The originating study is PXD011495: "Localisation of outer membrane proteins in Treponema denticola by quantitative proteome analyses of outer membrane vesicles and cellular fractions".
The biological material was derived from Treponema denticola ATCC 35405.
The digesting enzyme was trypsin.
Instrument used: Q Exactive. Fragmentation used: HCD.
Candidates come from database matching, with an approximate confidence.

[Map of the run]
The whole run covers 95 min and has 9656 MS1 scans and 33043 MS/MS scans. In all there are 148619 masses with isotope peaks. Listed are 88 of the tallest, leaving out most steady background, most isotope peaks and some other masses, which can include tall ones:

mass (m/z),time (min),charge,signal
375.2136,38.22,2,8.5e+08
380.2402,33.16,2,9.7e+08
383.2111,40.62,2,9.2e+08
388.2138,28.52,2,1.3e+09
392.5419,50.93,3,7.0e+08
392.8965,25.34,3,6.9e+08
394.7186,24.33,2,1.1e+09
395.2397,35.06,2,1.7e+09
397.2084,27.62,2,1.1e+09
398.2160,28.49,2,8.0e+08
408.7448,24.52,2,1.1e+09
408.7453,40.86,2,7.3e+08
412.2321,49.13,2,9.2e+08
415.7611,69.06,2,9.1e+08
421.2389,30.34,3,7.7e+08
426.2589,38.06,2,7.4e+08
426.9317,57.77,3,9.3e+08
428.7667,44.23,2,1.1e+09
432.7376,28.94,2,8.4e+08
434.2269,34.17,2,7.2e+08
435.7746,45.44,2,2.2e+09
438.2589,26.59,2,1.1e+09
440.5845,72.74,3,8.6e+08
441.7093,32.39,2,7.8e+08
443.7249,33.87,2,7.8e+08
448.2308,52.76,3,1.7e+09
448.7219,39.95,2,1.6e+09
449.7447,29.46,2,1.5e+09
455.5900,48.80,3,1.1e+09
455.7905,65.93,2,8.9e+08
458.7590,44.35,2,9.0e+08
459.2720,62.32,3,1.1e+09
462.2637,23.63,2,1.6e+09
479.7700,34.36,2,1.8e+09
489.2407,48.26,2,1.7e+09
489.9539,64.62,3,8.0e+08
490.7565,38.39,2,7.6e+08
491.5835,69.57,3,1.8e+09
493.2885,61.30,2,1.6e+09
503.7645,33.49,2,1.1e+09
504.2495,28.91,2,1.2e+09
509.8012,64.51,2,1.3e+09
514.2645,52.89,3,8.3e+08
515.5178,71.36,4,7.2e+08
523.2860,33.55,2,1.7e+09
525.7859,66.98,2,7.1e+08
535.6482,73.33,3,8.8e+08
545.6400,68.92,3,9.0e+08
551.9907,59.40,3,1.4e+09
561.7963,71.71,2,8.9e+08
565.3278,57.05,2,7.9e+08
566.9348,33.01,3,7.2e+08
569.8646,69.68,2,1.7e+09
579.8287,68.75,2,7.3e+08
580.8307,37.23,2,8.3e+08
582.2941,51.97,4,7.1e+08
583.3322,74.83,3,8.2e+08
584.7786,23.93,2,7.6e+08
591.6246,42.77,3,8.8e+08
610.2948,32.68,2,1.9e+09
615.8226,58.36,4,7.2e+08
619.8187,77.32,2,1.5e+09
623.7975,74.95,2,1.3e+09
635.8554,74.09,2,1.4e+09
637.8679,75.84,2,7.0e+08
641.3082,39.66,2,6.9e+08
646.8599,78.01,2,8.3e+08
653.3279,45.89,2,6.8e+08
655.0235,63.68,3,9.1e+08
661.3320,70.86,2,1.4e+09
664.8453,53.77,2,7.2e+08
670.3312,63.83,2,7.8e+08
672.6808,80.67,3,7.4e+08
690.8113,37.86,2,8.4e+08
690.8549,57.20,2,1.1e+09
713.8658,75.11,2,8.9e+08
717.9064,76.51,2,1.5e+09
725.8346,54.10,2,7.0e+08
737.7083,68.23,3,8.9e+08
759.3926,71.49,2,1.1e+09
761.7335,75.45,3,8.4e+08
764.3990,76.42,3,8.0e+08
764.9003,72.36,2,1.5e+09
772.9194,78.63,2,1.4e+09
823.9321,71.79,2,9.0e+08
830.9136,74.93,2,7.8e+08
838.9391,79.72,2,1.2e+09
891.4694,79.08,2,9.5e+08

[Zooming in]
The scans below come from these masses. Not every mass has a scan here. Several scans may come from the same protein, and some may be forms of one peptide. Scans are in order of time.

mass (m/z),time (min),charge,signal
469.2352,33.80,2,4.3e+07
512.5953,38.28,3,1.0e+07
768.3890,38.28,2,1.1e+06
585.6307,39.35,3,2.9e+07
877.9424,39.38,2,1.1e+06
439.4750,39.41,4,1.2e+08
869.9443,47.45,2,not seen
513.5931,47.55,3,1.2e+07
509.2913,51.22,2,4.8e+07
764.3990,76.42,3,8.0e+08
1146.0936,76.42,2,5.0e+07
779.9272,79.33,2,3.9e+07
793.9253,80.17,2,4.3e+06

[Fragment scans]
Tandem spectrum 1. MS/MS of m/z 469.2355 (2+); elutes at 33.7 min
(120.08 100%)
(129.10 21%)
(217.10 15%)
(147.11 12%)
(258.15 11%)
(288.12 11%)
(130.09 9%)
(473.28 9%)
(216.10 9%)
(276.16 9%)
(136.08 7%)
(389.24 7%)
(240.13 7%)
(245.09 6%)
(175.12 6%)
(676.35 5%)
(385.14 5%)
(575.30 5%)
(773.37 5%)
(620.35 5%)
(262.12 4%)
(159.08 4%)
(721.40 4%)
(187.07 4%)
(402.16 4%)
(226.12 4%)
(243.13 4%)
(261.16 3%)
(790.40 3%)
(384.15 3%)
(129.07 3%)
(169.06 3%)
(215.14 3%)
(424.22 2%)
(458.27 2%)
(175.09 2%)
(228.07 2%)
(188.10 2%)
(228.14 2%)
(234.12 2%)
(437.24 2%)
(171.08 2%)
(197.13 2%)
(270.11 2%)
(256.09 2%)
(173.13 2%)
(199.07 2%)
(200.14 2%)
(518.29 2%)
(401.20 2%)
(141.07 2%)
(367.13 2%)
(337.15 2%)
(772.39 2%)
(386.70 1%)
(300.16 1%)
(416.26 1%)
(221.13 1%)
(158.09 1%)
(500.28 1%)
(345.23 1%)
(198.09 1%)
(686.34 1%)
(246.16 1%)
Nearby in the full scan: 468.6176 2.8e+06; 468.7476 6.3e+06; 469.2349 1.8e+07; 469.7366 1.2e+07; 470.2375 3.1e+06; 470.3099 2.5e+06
Top candidate: FNTGEIEK
Assignment confidence: 99%
Other candidates: none
Annotated peaks: y_1 (147.11), y_2 (276.16), y_3 (389.24), y_4 (518.29), y_5 (575.30), y_6 (676.35), y_7 (790.40), b_2 (262.12), y_1-H2O (129.10), y_1-NH3 (130.09), y_2-H2O (258.15), y_4-H2O (500.28), y_7-H2O (772.39), y_7-NH3 (773.37), y_7-H2O(2+) (386.70), b_2-NH3 (245.09), a_2 (234.12), internal TG-H2O (141.07), internal TG (159.08), internal GE-H2O (169.06), internal GE (187.07), internal NT-CO (188.10), internal NT-H2O (198.09), internal EI-CO (215.14), internal NT (216.10), internal EI (243.13), internal TGE-H2O (270.11), internal TGE (288.12), internal GEI (300.16), internal TGEI (401.20), internal NTGE (402.16), imm. F (120.08)

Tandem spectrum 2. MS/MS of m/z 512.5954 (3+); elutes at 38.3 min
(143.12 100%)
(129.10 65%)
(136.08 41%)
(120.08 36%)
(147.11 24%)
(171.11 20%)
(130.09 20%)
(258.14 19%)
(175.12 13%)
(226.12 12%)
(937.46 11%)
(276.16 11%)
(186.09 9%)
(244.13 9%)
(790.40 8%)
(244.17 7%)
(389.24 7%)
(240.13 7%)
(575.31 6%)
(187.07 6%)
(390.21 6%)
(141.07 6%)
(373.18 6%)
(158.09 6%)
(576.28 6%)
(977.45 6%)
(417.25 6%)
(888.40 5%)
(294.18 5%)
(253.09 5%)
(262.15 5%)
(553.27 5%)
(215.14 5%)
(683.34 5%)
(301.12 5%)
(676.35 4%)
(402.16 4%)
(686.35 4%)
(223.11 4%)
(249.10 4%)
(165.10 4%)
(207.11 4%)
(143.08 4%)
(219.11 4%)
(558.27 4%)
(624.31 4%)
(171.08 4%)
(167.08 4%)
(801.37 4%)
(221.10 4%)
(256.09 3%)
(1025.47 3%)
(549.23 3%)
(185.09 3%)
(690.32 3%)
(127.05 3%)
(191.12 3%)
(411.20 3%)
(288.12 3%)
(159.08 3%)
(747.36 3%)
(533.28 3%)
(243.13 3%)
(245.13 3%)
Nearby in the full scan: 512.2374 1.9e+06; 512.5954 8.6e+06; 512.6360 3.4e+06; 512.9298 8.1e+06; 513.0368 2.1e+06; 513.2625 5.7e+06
Compared with scan 1, the neutral mass is about 598.31 Da heavier. The peaks in common include scan 1's y_1, y_2, y_3, y_5, y_6 and y_7.
Top candidate: AVGGADKFNTGEIEK
Assignment confidence: 99%
Other candidates: none
Annotated peaks: y_1 (147.11), y_2 (276.16), y_3 (389.24), y_5 (575.31), y_6 (676.35), y_7 (790.40), y_8 (937.46), y_9(2+) (533.28), y_13(2+) (683.34), b_2 (171.11), y_1-H2O (129.10), y_1-NH3 (130.09), y_2-H2O (258.14), a_2 (143.12), internal TG-H2O (141.07), internal TG (159.08), internal GGA (186.09), internal AD (187.07), internal EI-CO (215.14), internal EI (243.13), internal DK (244.13), internal TGE (288.12), internal GGAD (301.12), internal NTGE (402.16), imm. F (120.08)

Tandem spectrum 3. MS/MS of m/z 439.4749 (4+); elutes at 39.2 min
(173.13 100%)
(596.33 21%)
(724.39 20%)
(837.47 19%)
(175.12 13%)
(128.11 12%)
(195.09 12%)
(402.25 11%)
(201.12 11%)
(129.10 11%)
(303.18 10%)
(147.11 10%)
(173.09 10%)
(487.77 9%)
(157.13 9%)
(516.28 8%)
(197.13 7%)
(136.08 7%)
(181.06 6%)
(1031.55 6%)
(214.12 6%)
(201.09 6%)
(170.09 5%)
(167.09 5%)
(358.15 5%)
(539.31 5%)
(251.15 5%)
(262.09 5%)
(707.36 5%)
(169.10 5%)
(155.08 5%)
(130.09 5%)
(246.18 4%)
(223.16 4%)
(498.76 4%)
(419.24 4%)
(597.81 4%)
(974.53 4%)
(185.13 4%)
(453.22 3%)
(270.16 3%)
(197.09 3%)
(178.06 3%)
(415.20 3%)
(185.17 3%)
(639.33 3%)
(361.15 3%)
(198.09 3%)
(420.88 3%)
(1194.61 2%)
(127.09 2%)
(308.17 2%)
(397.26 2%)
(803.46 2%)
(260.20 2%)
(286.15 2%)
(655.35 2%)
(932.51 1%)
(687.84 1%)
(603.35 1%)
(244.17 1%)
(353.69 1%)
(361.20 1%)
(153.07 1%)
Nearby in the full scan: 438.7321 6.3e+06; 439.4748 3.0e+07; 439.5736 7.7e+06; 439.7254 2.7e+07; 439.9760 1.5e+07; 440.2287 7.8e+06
Top candidate: SIVNM(ox)YGHLQGHVQR
Assignment confidence: 99%
Other candidates: none
Annotated peaks: y_1 (175.12), y_2 (303.18), y_3 (402.25), y_4 (539.31), y_4(2+) (270.16), y_5 (596.33), y_6 (724.39), y_7 (837.47), y_7(2+) (419.24), y_8 (974.53), y_8(2+) (487.77), y_9 (1031.55), y_9(2+) (516.28), y_10 (1194.61), y_10(2+) (597.81), b_2 (201.12), y_2-NH3 (286.15), y_6-NH3 (707.36), a_2 (173.13), internal GH-CO (167.09), internal GH (195.09), internal VN (214.12), internal HL-CO (223.16), internal HL (251.15), internal NM(ox) (262.09), internal GHL (308.17), internal YGH (358.15), imm. Y (136.08)

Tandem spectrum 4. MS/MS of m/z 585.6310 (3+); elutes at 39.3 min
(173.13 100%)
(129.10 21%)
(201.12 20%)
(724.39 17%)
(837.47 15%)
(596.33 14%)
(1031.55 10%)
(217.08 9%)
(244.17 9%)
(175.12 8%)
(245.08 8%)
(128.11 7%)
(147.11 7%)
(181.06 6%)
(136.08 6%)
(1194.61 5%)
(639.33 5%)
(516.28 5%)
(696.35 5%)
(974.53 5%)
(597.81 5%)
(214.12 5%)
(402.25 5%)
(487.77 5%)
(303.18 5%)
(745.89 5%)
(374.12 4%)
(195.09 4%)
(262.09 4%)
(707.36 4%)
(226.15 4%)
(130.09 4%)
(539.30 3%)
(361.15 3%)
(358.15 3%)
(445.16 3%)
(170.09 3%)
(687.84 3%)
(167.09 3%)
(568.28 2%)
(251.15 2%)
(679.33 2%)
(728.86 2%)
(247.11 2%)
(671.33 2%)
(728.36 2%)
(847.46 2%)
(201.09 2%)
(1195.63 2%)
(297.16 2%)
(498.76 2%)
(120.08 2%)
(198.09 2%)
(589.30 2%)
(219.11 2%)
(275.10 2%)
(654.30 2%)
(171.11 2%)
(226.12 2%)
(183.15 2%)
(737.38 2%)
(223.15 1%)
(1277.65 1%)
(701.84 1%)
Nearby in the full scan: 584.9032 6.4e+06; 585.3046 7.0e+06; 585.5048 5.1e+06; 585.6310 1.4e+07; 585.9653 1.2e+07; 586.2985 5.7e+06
The same neutral mass as scan 3, in a different charge state and at about the same time. The peaks in common include scan 3's y_6, y_7, y_8, y_8(2+), y_9, y_9(2+), y_10 and y_10(2+).
Top candidate: SIVNM(ox)YGHLQGHVQR
Assignment confidence: 99%
Other candidates: none
Annotated peaks: y_1 (175.12), y_2 (303.18), y_3 (402.25), y_4 (539.30), y_5 (596.33), y_6 (724.39), y_7 (837.47), y_8 (974.53), y_8(2+) (487.77), y_9 (1031.55), y_9(2+) (516.28), y_10 (1194.61), y_10(2+) (597.81), y_11(2+) (671.33), y_12(2+) (728.36), b_2 (201.12), y_6-NH3 (707.36), y_10-NH3(2+) (589.30), y_11-CH4SO (1277.65), y_11-CH4SO(2+) (639.33), y_12-CH4SO(2+) (696.35), a_2 (173.13), internal GH-CO (167.09), internal GH (195.09), internal VN (214.12), internal HL-CO (223.15), internal HL (251.15), internal NM(ox) (262.09), internal YGH (358.15), internal VNM(ox) (361.15), imm. Y (136.08), y_12(2+) iso1 (728.86)

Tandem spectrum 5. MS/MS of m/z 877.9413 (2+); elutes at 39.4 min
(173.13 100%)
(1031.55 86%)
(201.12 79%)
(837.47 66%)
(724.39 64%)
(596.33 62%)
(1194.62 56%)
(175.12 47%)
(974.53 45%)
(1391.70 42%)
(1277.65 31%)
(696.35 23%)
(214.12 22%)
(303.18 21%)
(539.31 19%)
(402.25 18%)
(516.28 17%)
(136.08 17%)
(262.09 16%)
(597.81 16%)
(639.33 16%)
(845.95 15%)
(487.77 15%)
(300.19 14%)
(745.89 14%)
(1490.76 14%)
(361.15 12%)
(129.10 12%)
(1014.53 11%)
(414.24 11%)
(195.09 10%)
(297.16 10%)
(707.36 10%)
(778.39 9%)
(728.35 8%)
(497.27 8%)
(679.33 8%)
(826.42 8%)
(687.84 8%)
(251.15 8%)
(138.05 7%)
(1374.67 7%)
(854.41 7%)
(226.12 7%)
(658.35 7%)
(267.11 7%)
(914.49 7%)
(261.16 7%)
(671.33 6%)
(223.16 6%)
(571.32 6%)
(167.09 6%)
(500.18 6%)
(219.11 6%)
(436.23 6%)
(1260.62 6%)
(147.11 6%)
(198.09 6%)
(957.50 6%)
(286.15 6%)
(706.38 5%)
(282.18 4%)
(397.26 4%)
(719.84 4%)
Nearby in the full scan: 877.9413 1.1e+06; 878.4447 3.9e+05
Same neutral mass as scan 3, at another charge and at about the same time. Shared peaks include that scan's y_6, y_7, y_8, y_8(2+), y_9, y_9(2+), y_10 and y_10(2+).
Top candidate: SIVNM(ox)YGHLQGHVQR
Assignment confidence: 99%
Other candidates: none
Annotated peaks: y_1 (175.12), y_2 (303.18), y_3 (402.25), y_4 (539.31), y_5 (596.33), y_6 (724.39), y_7 (837.47), y_8 (974.53), y_8(2+) (487.77), y_9 (1031.55), y_9(2+) (516.28), y_10 (1194.62), y_10(2+) (597.81), y_11(2+) (671.33), y_12(2+) (728.35), b_2 (201.12), b_3 (300.19), b_4 (414.24), y_2-NH3 (286.15), y_6-NH3 (707.36), y_8-NH3 (957.50), y_9-NH3 (1014.53), y_11-CH4SO (1277.65), y_11-CH4SO(2+) (639.33), y_12-CH4SO (1391.70), y_12-CH4SO(2+) (696.35), y_12-NH3(2+) (719.84), y_13-CH4SO (1490.76), b_3-H2O (282.18), b_5-CH4SO (497.27), b_8-CH4SO (854.41), a_2 (173.13), prec-CH4SO(2+) (845.95), internal GH-CO (167.09), internal GH (195.09), internal VN (214.12), internal HL-CO (223.16), internal HL (251.15), internal NM(ox) (262.09), internal VNM(ox) (361.15), internal GHLQ (436.23), imm. Y (136.08)

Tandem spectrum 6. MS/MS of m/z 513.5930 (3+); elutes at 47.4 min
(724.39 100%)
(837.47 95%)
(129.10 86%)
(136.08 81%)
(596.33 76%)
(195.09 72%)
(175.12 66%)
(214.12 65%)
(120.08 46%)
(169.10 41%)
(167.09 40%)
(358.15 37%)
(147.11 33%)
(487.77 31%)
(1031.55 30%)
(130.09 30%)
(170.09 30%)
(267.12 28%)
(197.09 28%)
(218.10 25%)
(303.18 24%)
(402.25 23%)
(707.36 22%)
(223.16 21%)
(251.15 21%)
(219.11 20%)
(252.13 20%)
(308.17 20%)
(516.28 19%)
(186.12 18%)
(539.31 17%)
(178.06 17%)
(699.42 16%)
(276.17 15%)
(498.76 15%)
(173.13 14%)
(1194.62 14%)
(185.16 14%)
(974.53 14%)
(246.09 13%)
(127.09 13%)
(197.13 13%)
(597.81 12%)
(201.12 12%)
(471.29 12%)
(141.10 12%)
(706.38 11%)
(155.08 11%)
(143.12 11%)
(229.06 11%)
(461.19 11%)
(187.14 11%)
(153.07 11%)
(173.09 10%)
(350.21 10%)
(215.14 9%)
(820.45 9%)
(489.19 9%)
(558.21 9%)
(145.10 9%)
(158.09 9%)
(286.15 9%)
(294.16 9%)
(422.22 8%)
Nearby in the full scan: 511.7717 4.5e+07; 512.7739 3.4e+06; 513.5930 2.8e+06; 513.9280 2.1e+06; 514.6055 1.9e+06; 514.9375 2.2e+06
Relative to scan 5, the neutral mass is about 216.11 Da lighter. Shared peaks include scan 5's y_6, y_7, y_8, y_8(2+), y_9, y_9(2+), y_10 and y_10(2+).
Top candidate: VNMYGHLQGHVQR
Assignment confidence: 99%
Other candidates: none
Annotated peaks: y_1 (175.12), y_2 (303.18), y_3 (402.25), y_4 (539.31), y_5 (596.33), y_6 (724.39), y_7 (837.47), y_8 (974.53), y_8(2+) (487.77), y_9 (1031.55), y_9(2+) (516.28), y_10 (1194.62), y_10(2+) (597.81), b_2 (214.12), y_1-NH3 (158.09), y_2-NH3 (286.15), y_6-NH3 (707.36), y_7-NH3 (820.45), b_2-NH3 (197.09), a_2 (186.12), internal GH-CO (167.09), internal GH (195.09), internal NM-CO (218.10), internal HL-CO (223.16), internal NM (246.09), internal HL (251.15), internal GHV (294.16), internal GHL (308.17), internal YGH (358.15), internal QGHV (422.22), internal MYGH (489.19), imm. Y (136.08)

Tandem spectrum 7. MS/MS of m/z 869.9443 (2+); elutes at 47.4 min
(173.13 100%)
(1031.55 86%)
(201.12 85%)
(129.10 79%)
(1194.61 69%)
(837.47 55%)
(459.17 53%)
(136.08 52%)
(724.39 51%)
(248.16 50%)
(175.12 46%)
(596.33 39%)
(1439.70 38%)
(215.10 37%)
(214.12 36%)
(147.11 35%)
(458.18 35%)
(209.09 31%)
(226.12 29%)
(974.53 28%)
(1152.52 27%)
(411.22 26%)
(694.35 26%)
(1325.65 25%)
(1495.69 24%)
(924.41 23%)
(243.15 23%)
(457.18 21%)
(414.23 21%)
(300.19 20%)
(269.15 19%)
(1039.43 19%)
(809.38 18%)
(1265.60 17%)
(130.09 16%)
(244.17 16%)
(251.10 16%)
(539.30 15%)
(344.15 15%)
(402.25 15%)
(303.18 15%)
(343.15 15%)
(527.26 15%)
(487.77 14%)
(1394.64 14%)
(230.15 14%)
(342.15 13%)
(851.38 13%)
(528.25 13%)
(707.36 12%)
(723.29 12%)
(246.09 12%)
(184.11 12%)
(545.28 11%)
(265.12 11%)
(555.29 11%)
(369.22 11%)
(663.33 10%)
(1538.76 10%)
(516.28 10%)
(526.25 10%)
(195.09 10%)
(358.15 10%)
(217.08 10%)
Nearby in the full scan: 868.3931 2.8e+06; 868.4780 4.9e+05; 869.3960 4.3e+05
Against scan 5, this peptide measures about 15.99 Da lighter. The peaks in common include that scan's y_5, y_6, y_7, y_8, y_8(2+), y_9, y_9(2+) and y_10. Shifted by that mass, divided by the ion's charge: that scan's y_11(2+) to 663.33.
Top candidate: SIVNMYGHLQGHVQR
Assignment confidence: 99%
Other candidates: none
Annotated peaks: y_1 (175.12), y_2 (303.18), y_3 (402.25), y_4 (539.30), y_5 (596.33), y_6 (724.39), y_7 (837.47), y_8 (974.53), y_8(2+) (487.77), y_9 (1031.55), y_9(2+) (516.28), y_10 (1194.61), y_11 (1325.65), y_11(2+) (663.33), y_12 (1439.70), y_13 (1538.76), b_2 (201.12), b_3 (300.19), b_4 (414.23), b_5 (545.28), y_6-NH3 (707.36), b_5-NH3 (528.25), a_2 (173.13), internal GH (195.09), internal VN (214.12), internal NM (246.09), internal YGH (358.15), imm. Y (136.08)

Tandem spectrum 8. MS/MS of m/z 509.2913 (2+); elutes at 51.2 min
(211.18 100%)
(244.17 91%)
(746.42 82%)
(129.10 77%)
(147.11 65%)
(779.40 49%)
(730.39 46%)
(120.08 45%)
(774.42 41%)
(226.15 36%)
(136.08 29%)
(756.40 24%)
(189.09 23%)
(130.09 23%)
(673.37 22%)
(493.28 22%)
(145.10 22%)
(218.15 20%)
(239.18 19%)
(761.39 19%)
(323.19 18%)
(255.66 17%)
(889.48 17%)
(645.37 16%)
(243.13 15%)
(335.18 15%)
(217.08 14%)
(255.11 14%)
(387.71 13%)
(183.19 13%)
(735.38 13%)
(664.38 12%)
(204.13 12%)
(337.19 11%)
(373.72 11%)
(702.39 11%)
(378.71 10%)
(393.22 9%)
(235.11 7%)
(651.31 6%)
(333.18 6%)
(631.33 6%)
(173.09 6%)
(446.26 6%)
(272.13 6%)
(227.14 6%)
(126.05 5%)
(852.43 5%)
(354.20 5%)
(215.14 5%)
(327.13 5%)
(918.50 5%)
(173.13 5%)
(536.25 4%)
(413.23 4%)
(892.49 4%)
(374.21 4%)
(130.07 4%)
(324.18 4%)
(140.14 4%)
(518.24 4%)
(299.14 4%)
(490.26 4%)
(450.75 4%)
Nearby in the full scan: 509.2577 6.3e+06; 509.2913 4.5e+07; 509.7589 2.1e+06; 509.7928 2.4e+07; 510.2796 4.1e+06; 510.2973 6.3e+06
Top candidate: (+26)-VLDRYTPK
Assignment confidence: 85%
Other candidates: none
Annotated peaks: y_1 (147.11), y_2 (244.17), y_5 (664.38), y_6 (779.40), y_7 (892.49), b_2 (239.18), b_3 (354.20), b_4(2+) (255.66), b_5 (673.37), b_5(2+) (337.19), b_6 (774.42), b_6(2+) (387.71), y_1-H2O (129.10), y_1-NH3 (130.09), y_2-H2O (226.15), y_2-NH3 (227.14), y_4-H2O (490.26), y_5-NH3(2+) (324.18), y_6-H2O (761.39), b_4-NH3 (493.28), b_6-H2O (756.40), b_6-H2O(2+) (378.71), a_2 (211.18), a_5 (645.37), a_6 (746.42), internal DR (272.13), internal DRYT (536.25), imm. Y (136.08)

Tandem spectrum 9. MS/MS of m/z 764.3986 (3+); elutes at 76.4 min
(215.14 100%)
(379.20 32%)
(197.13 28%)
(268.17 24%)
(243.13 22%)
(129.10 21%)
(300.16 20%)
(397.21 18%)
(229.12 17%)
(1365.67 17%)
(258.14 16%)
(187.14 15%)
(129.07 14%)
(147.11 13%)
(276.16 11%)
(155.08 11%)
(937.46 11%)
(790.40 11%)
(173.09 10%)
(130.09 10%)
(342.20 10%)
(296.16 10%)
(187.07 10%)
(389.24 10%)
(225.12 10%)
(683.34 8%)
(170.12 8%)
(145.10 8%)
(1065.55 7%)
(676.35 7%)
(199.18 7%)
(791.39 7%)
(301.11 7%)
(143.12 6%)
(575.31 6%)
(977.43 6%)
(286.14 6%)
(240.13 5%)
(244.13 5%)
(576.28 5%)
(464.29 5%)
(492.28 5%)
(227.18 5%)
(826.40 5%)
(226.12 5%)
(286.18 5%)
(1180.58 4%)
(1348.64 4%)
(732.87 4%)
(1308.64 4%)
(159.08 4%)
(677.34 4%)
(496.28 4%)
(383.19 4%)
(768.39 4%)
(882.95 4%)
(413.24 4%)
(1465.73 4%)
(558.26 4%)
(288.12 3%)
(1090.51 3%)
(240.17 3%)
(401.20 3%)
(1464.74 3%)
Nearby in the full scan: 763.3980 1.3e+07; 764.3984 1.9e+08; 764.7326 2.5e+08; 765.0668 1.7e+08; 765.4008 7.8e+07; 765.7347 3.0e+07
Compared with scan 2, this peptide measures about 755.41 Da heavier. Recurring here: scan 2's y_1, y_2, y_3, y_5, y_6, y_7, y_8 and y_13(2+).
Top candidate: EIATLLDAVGGADKFNTGEIEK
Assignment confidence: 99%
Other candidates: none
Annotated peaks: y_1 (147.11), y_2 (276.16), y_3 (389.24), y_5 (575.31), y_6 (676.35), y_7 (790.40), y_8 (937.46), y_9 (1065.55), y_10 (1180.58), y_12 (1308.64), y_13 (1365.67), y_13(2+) (683.34), y_14 (1464.74), y_14(2+) (732.87), y_15(2+) (768.39), b_2 (243.13), y_1-H2O (129.10), y_1-NH3 (130.09), y_2-H2O (258.14), y_13-NH3 (1348.64), b_2-H2O (225.12), b_3-H2O (296.16), b_4-H2O (397.21), a_2 (215.14), a_3 (286.18), internal GA (129.07), internal AT-CO (145.10), internal AT-H2O (155.08), internal TG (159.08), internal AT (173.09), internal DA (187.07), internal LL-CO (199.18), internal LL (227.18), internal LD (229.12), internal DK (244.13), internal DAV (286.14), internal TGE (288.12), internal LDA (300.16), internal GGAD (301.11), internal LLD (342.20), internal TGEI (401.20), internal LLDA (413.24), y_14 iso1 (1465.73)

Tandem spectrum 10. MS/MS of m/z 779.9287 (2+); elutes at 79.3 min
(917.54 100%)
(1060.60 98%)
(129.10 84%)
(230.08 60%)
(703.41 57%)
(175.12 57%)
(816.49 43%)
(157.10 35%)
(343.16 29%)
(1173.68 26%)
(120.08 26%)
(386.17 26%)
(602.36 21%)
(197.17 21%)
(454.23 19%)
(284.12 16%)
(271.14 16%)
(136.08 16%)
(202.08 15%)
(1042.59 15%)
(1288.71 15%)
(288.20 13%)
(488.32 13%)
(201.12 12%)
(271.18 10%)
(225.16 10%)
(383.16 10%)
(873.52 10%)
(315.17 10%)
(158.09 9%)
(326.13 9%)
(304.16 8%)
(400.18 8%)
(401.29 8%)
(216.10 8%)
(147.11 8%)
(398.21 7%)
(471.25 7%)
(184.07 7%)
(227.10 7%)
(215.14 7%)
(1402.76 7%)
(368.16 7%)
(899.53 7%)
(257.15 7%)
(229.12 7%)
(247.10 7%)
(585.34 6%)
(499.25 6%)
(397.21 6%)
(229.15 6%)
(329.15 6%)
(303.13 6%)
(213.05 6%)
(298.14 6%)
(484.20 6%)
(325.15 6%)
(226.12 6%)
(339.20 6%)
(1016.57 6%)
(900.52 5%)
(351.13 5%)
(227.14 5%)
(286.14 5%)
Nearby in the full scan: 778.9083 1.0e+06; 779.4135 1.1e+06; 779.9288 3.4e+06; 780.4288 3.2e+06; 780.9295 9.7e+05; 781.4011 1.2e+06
Top candidate: GVNDLE(me)TLTNSLLR
Assignment confidence: 90%
Other candidates: none
Annotated peaks: y_1 (175.12), y_2 (288.20), y_3 (401.29), y_4 (488.32), y_5 (602.36), y_6 (703.41), y_7 (816.49), y_8 (917.54), y_9 (1060.60), y_10 (1173.68), y_11 (1288.71), y_12 (1402.76), b_2 (157.10), b_3 (271.14), b_4 (386.17), b_5 (499.25), y_1-NH3 (158.09), y_2-NH3 (271.18), y_5-NH3 (585.34), y_8-H2O (899.53), y_8-NH3 (900.52), y_9-H2O (1042.59), b_4-H2O (368.16), a_2 (129.10), internal NS-H2O (184.07), internal SL (201.12), internal NS (202.08), internal TL (215.14), internal TN (216.10), internal DL (229.12), internal LE(me)-CO (229.15), internal ND (230.08), internal LE(me) (257.15), internal TNS (303.13), internal NSL (315.17), internal VND (329.15), internal NDL (343.16)

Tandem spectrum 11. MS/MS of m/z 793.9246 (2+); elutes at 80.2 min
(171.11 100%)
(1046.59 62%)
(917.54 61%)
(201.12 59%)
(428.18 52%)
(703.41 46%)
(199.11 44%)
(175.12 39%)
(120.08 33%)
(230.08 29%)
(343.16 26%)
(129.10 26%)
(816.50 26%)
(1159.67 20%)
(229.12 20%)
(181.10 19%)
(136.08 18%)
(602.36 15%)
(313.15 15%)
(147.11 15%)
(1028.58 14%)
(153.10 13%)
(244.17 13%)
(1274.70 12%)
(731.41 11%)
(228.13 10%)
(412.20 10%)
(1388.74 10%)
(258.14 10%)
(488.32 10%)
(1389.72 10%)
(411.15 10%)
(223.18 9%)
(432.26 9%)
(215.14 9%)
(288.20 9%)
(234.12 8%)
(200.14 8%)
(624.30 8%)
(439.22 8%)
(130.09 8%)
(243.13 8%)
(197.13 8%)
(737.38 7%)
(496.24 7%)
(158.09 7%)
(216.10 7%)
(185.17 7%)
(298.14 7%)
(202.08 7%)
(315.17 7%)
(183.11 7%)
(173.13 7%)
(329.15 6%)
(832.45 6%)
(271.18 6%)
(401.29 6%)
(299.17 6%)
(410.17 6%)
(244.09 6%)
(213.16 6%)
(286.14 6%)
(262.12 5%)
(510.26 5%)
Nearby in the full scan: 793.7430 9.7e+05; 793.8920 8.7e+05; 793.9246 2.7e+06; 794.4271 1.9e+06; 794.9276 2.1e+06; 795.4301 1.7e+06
Compared with scan 10, this peptide measures about 27.99 Da heavier. Recurring here: scan 10's y_1, y_2, y_3, y_4, y_5, y_6, y_7 and y_8.
Top candidate: (ac)-GVNDLETLTNSLLR
Assignment confidence: 75%
Other candidates: none
Annotated peaks: y_1 (175.12), y_2 (288.20), y_3 (401.29), y_4 (488.32), y_5 (602.36), y_6 (703.41), y_7 (816.50), y_8 (917.54), y_9 (1046.59), y_10 (1159.67), y_11 (1274.70), y_12 (1388.74), b_2 (199.11), b_3 (313.15), b_4 (428.18), y_1-NH3 (158.09), y_2-NH3 (271.18), y_9-H2O (1028.58), b_2-H2O (181.10), b_4-H2O (410.17), b_4-NH3 (411.15), a_2 (171.11), internal SL-CO (173.13), internal SL-H2O (183.11), internal TL-H2O (197.13), internal SL (201.12), internal NS (202.08), internal TL (215.14), internal TN (216.10), internal DL (229.12), internal ND (230.08), internal LE (243.13), internal NSL (315.17), internal VND (329.15), internal NDL (343.16)

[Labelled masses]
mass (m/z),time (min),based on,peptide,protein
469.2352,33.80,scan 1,FNTGEIEK,cfpA
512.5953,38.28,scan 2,AVGGADKFNTGEIEK,cfpA
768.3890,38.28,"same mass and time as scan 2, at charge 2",AVGGADKFNTGEIEK,cfpA
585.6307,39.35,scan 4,SIVNM(ox)YGHLQGHVQR,cfpA
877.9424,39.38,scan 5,SIVNM(ox)YGHLQGHVQR,cfpA
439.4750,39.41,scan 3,SIVNM(ox)YGHLQGHVQR,cfpA
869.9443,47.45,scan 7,SIVNMYGHLQGHVQR,cfpA
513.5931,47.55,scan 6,VNMYGHLQGHVQR,cfpA
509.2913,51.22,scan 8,(+26)-VLDRYTPK,cfpA
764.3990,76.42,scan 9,EIATLLDAVGGADKFNTGEIEK,cfpA
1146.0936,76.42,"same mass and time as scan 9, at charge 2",EIATLLDAVGGADKFNTGEIEK,cfpA
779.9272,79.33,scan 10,GVNDLE(me)TLTNSLLR,cfpA
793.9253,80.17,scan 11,(ac)-GVNDLETLTNSLLR (uncertain),"cfpA, if the peptide is right"

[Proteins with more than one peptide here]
- Scans 1, 2, 3, 4, 5, 6, 7, 8, 9 and 10: 7 peptides of Cytoplasmic filament protein A (cfpA, Q73PF7). These scans cover residues 113-171 of its 682 residues. Scan 11 may belong here too.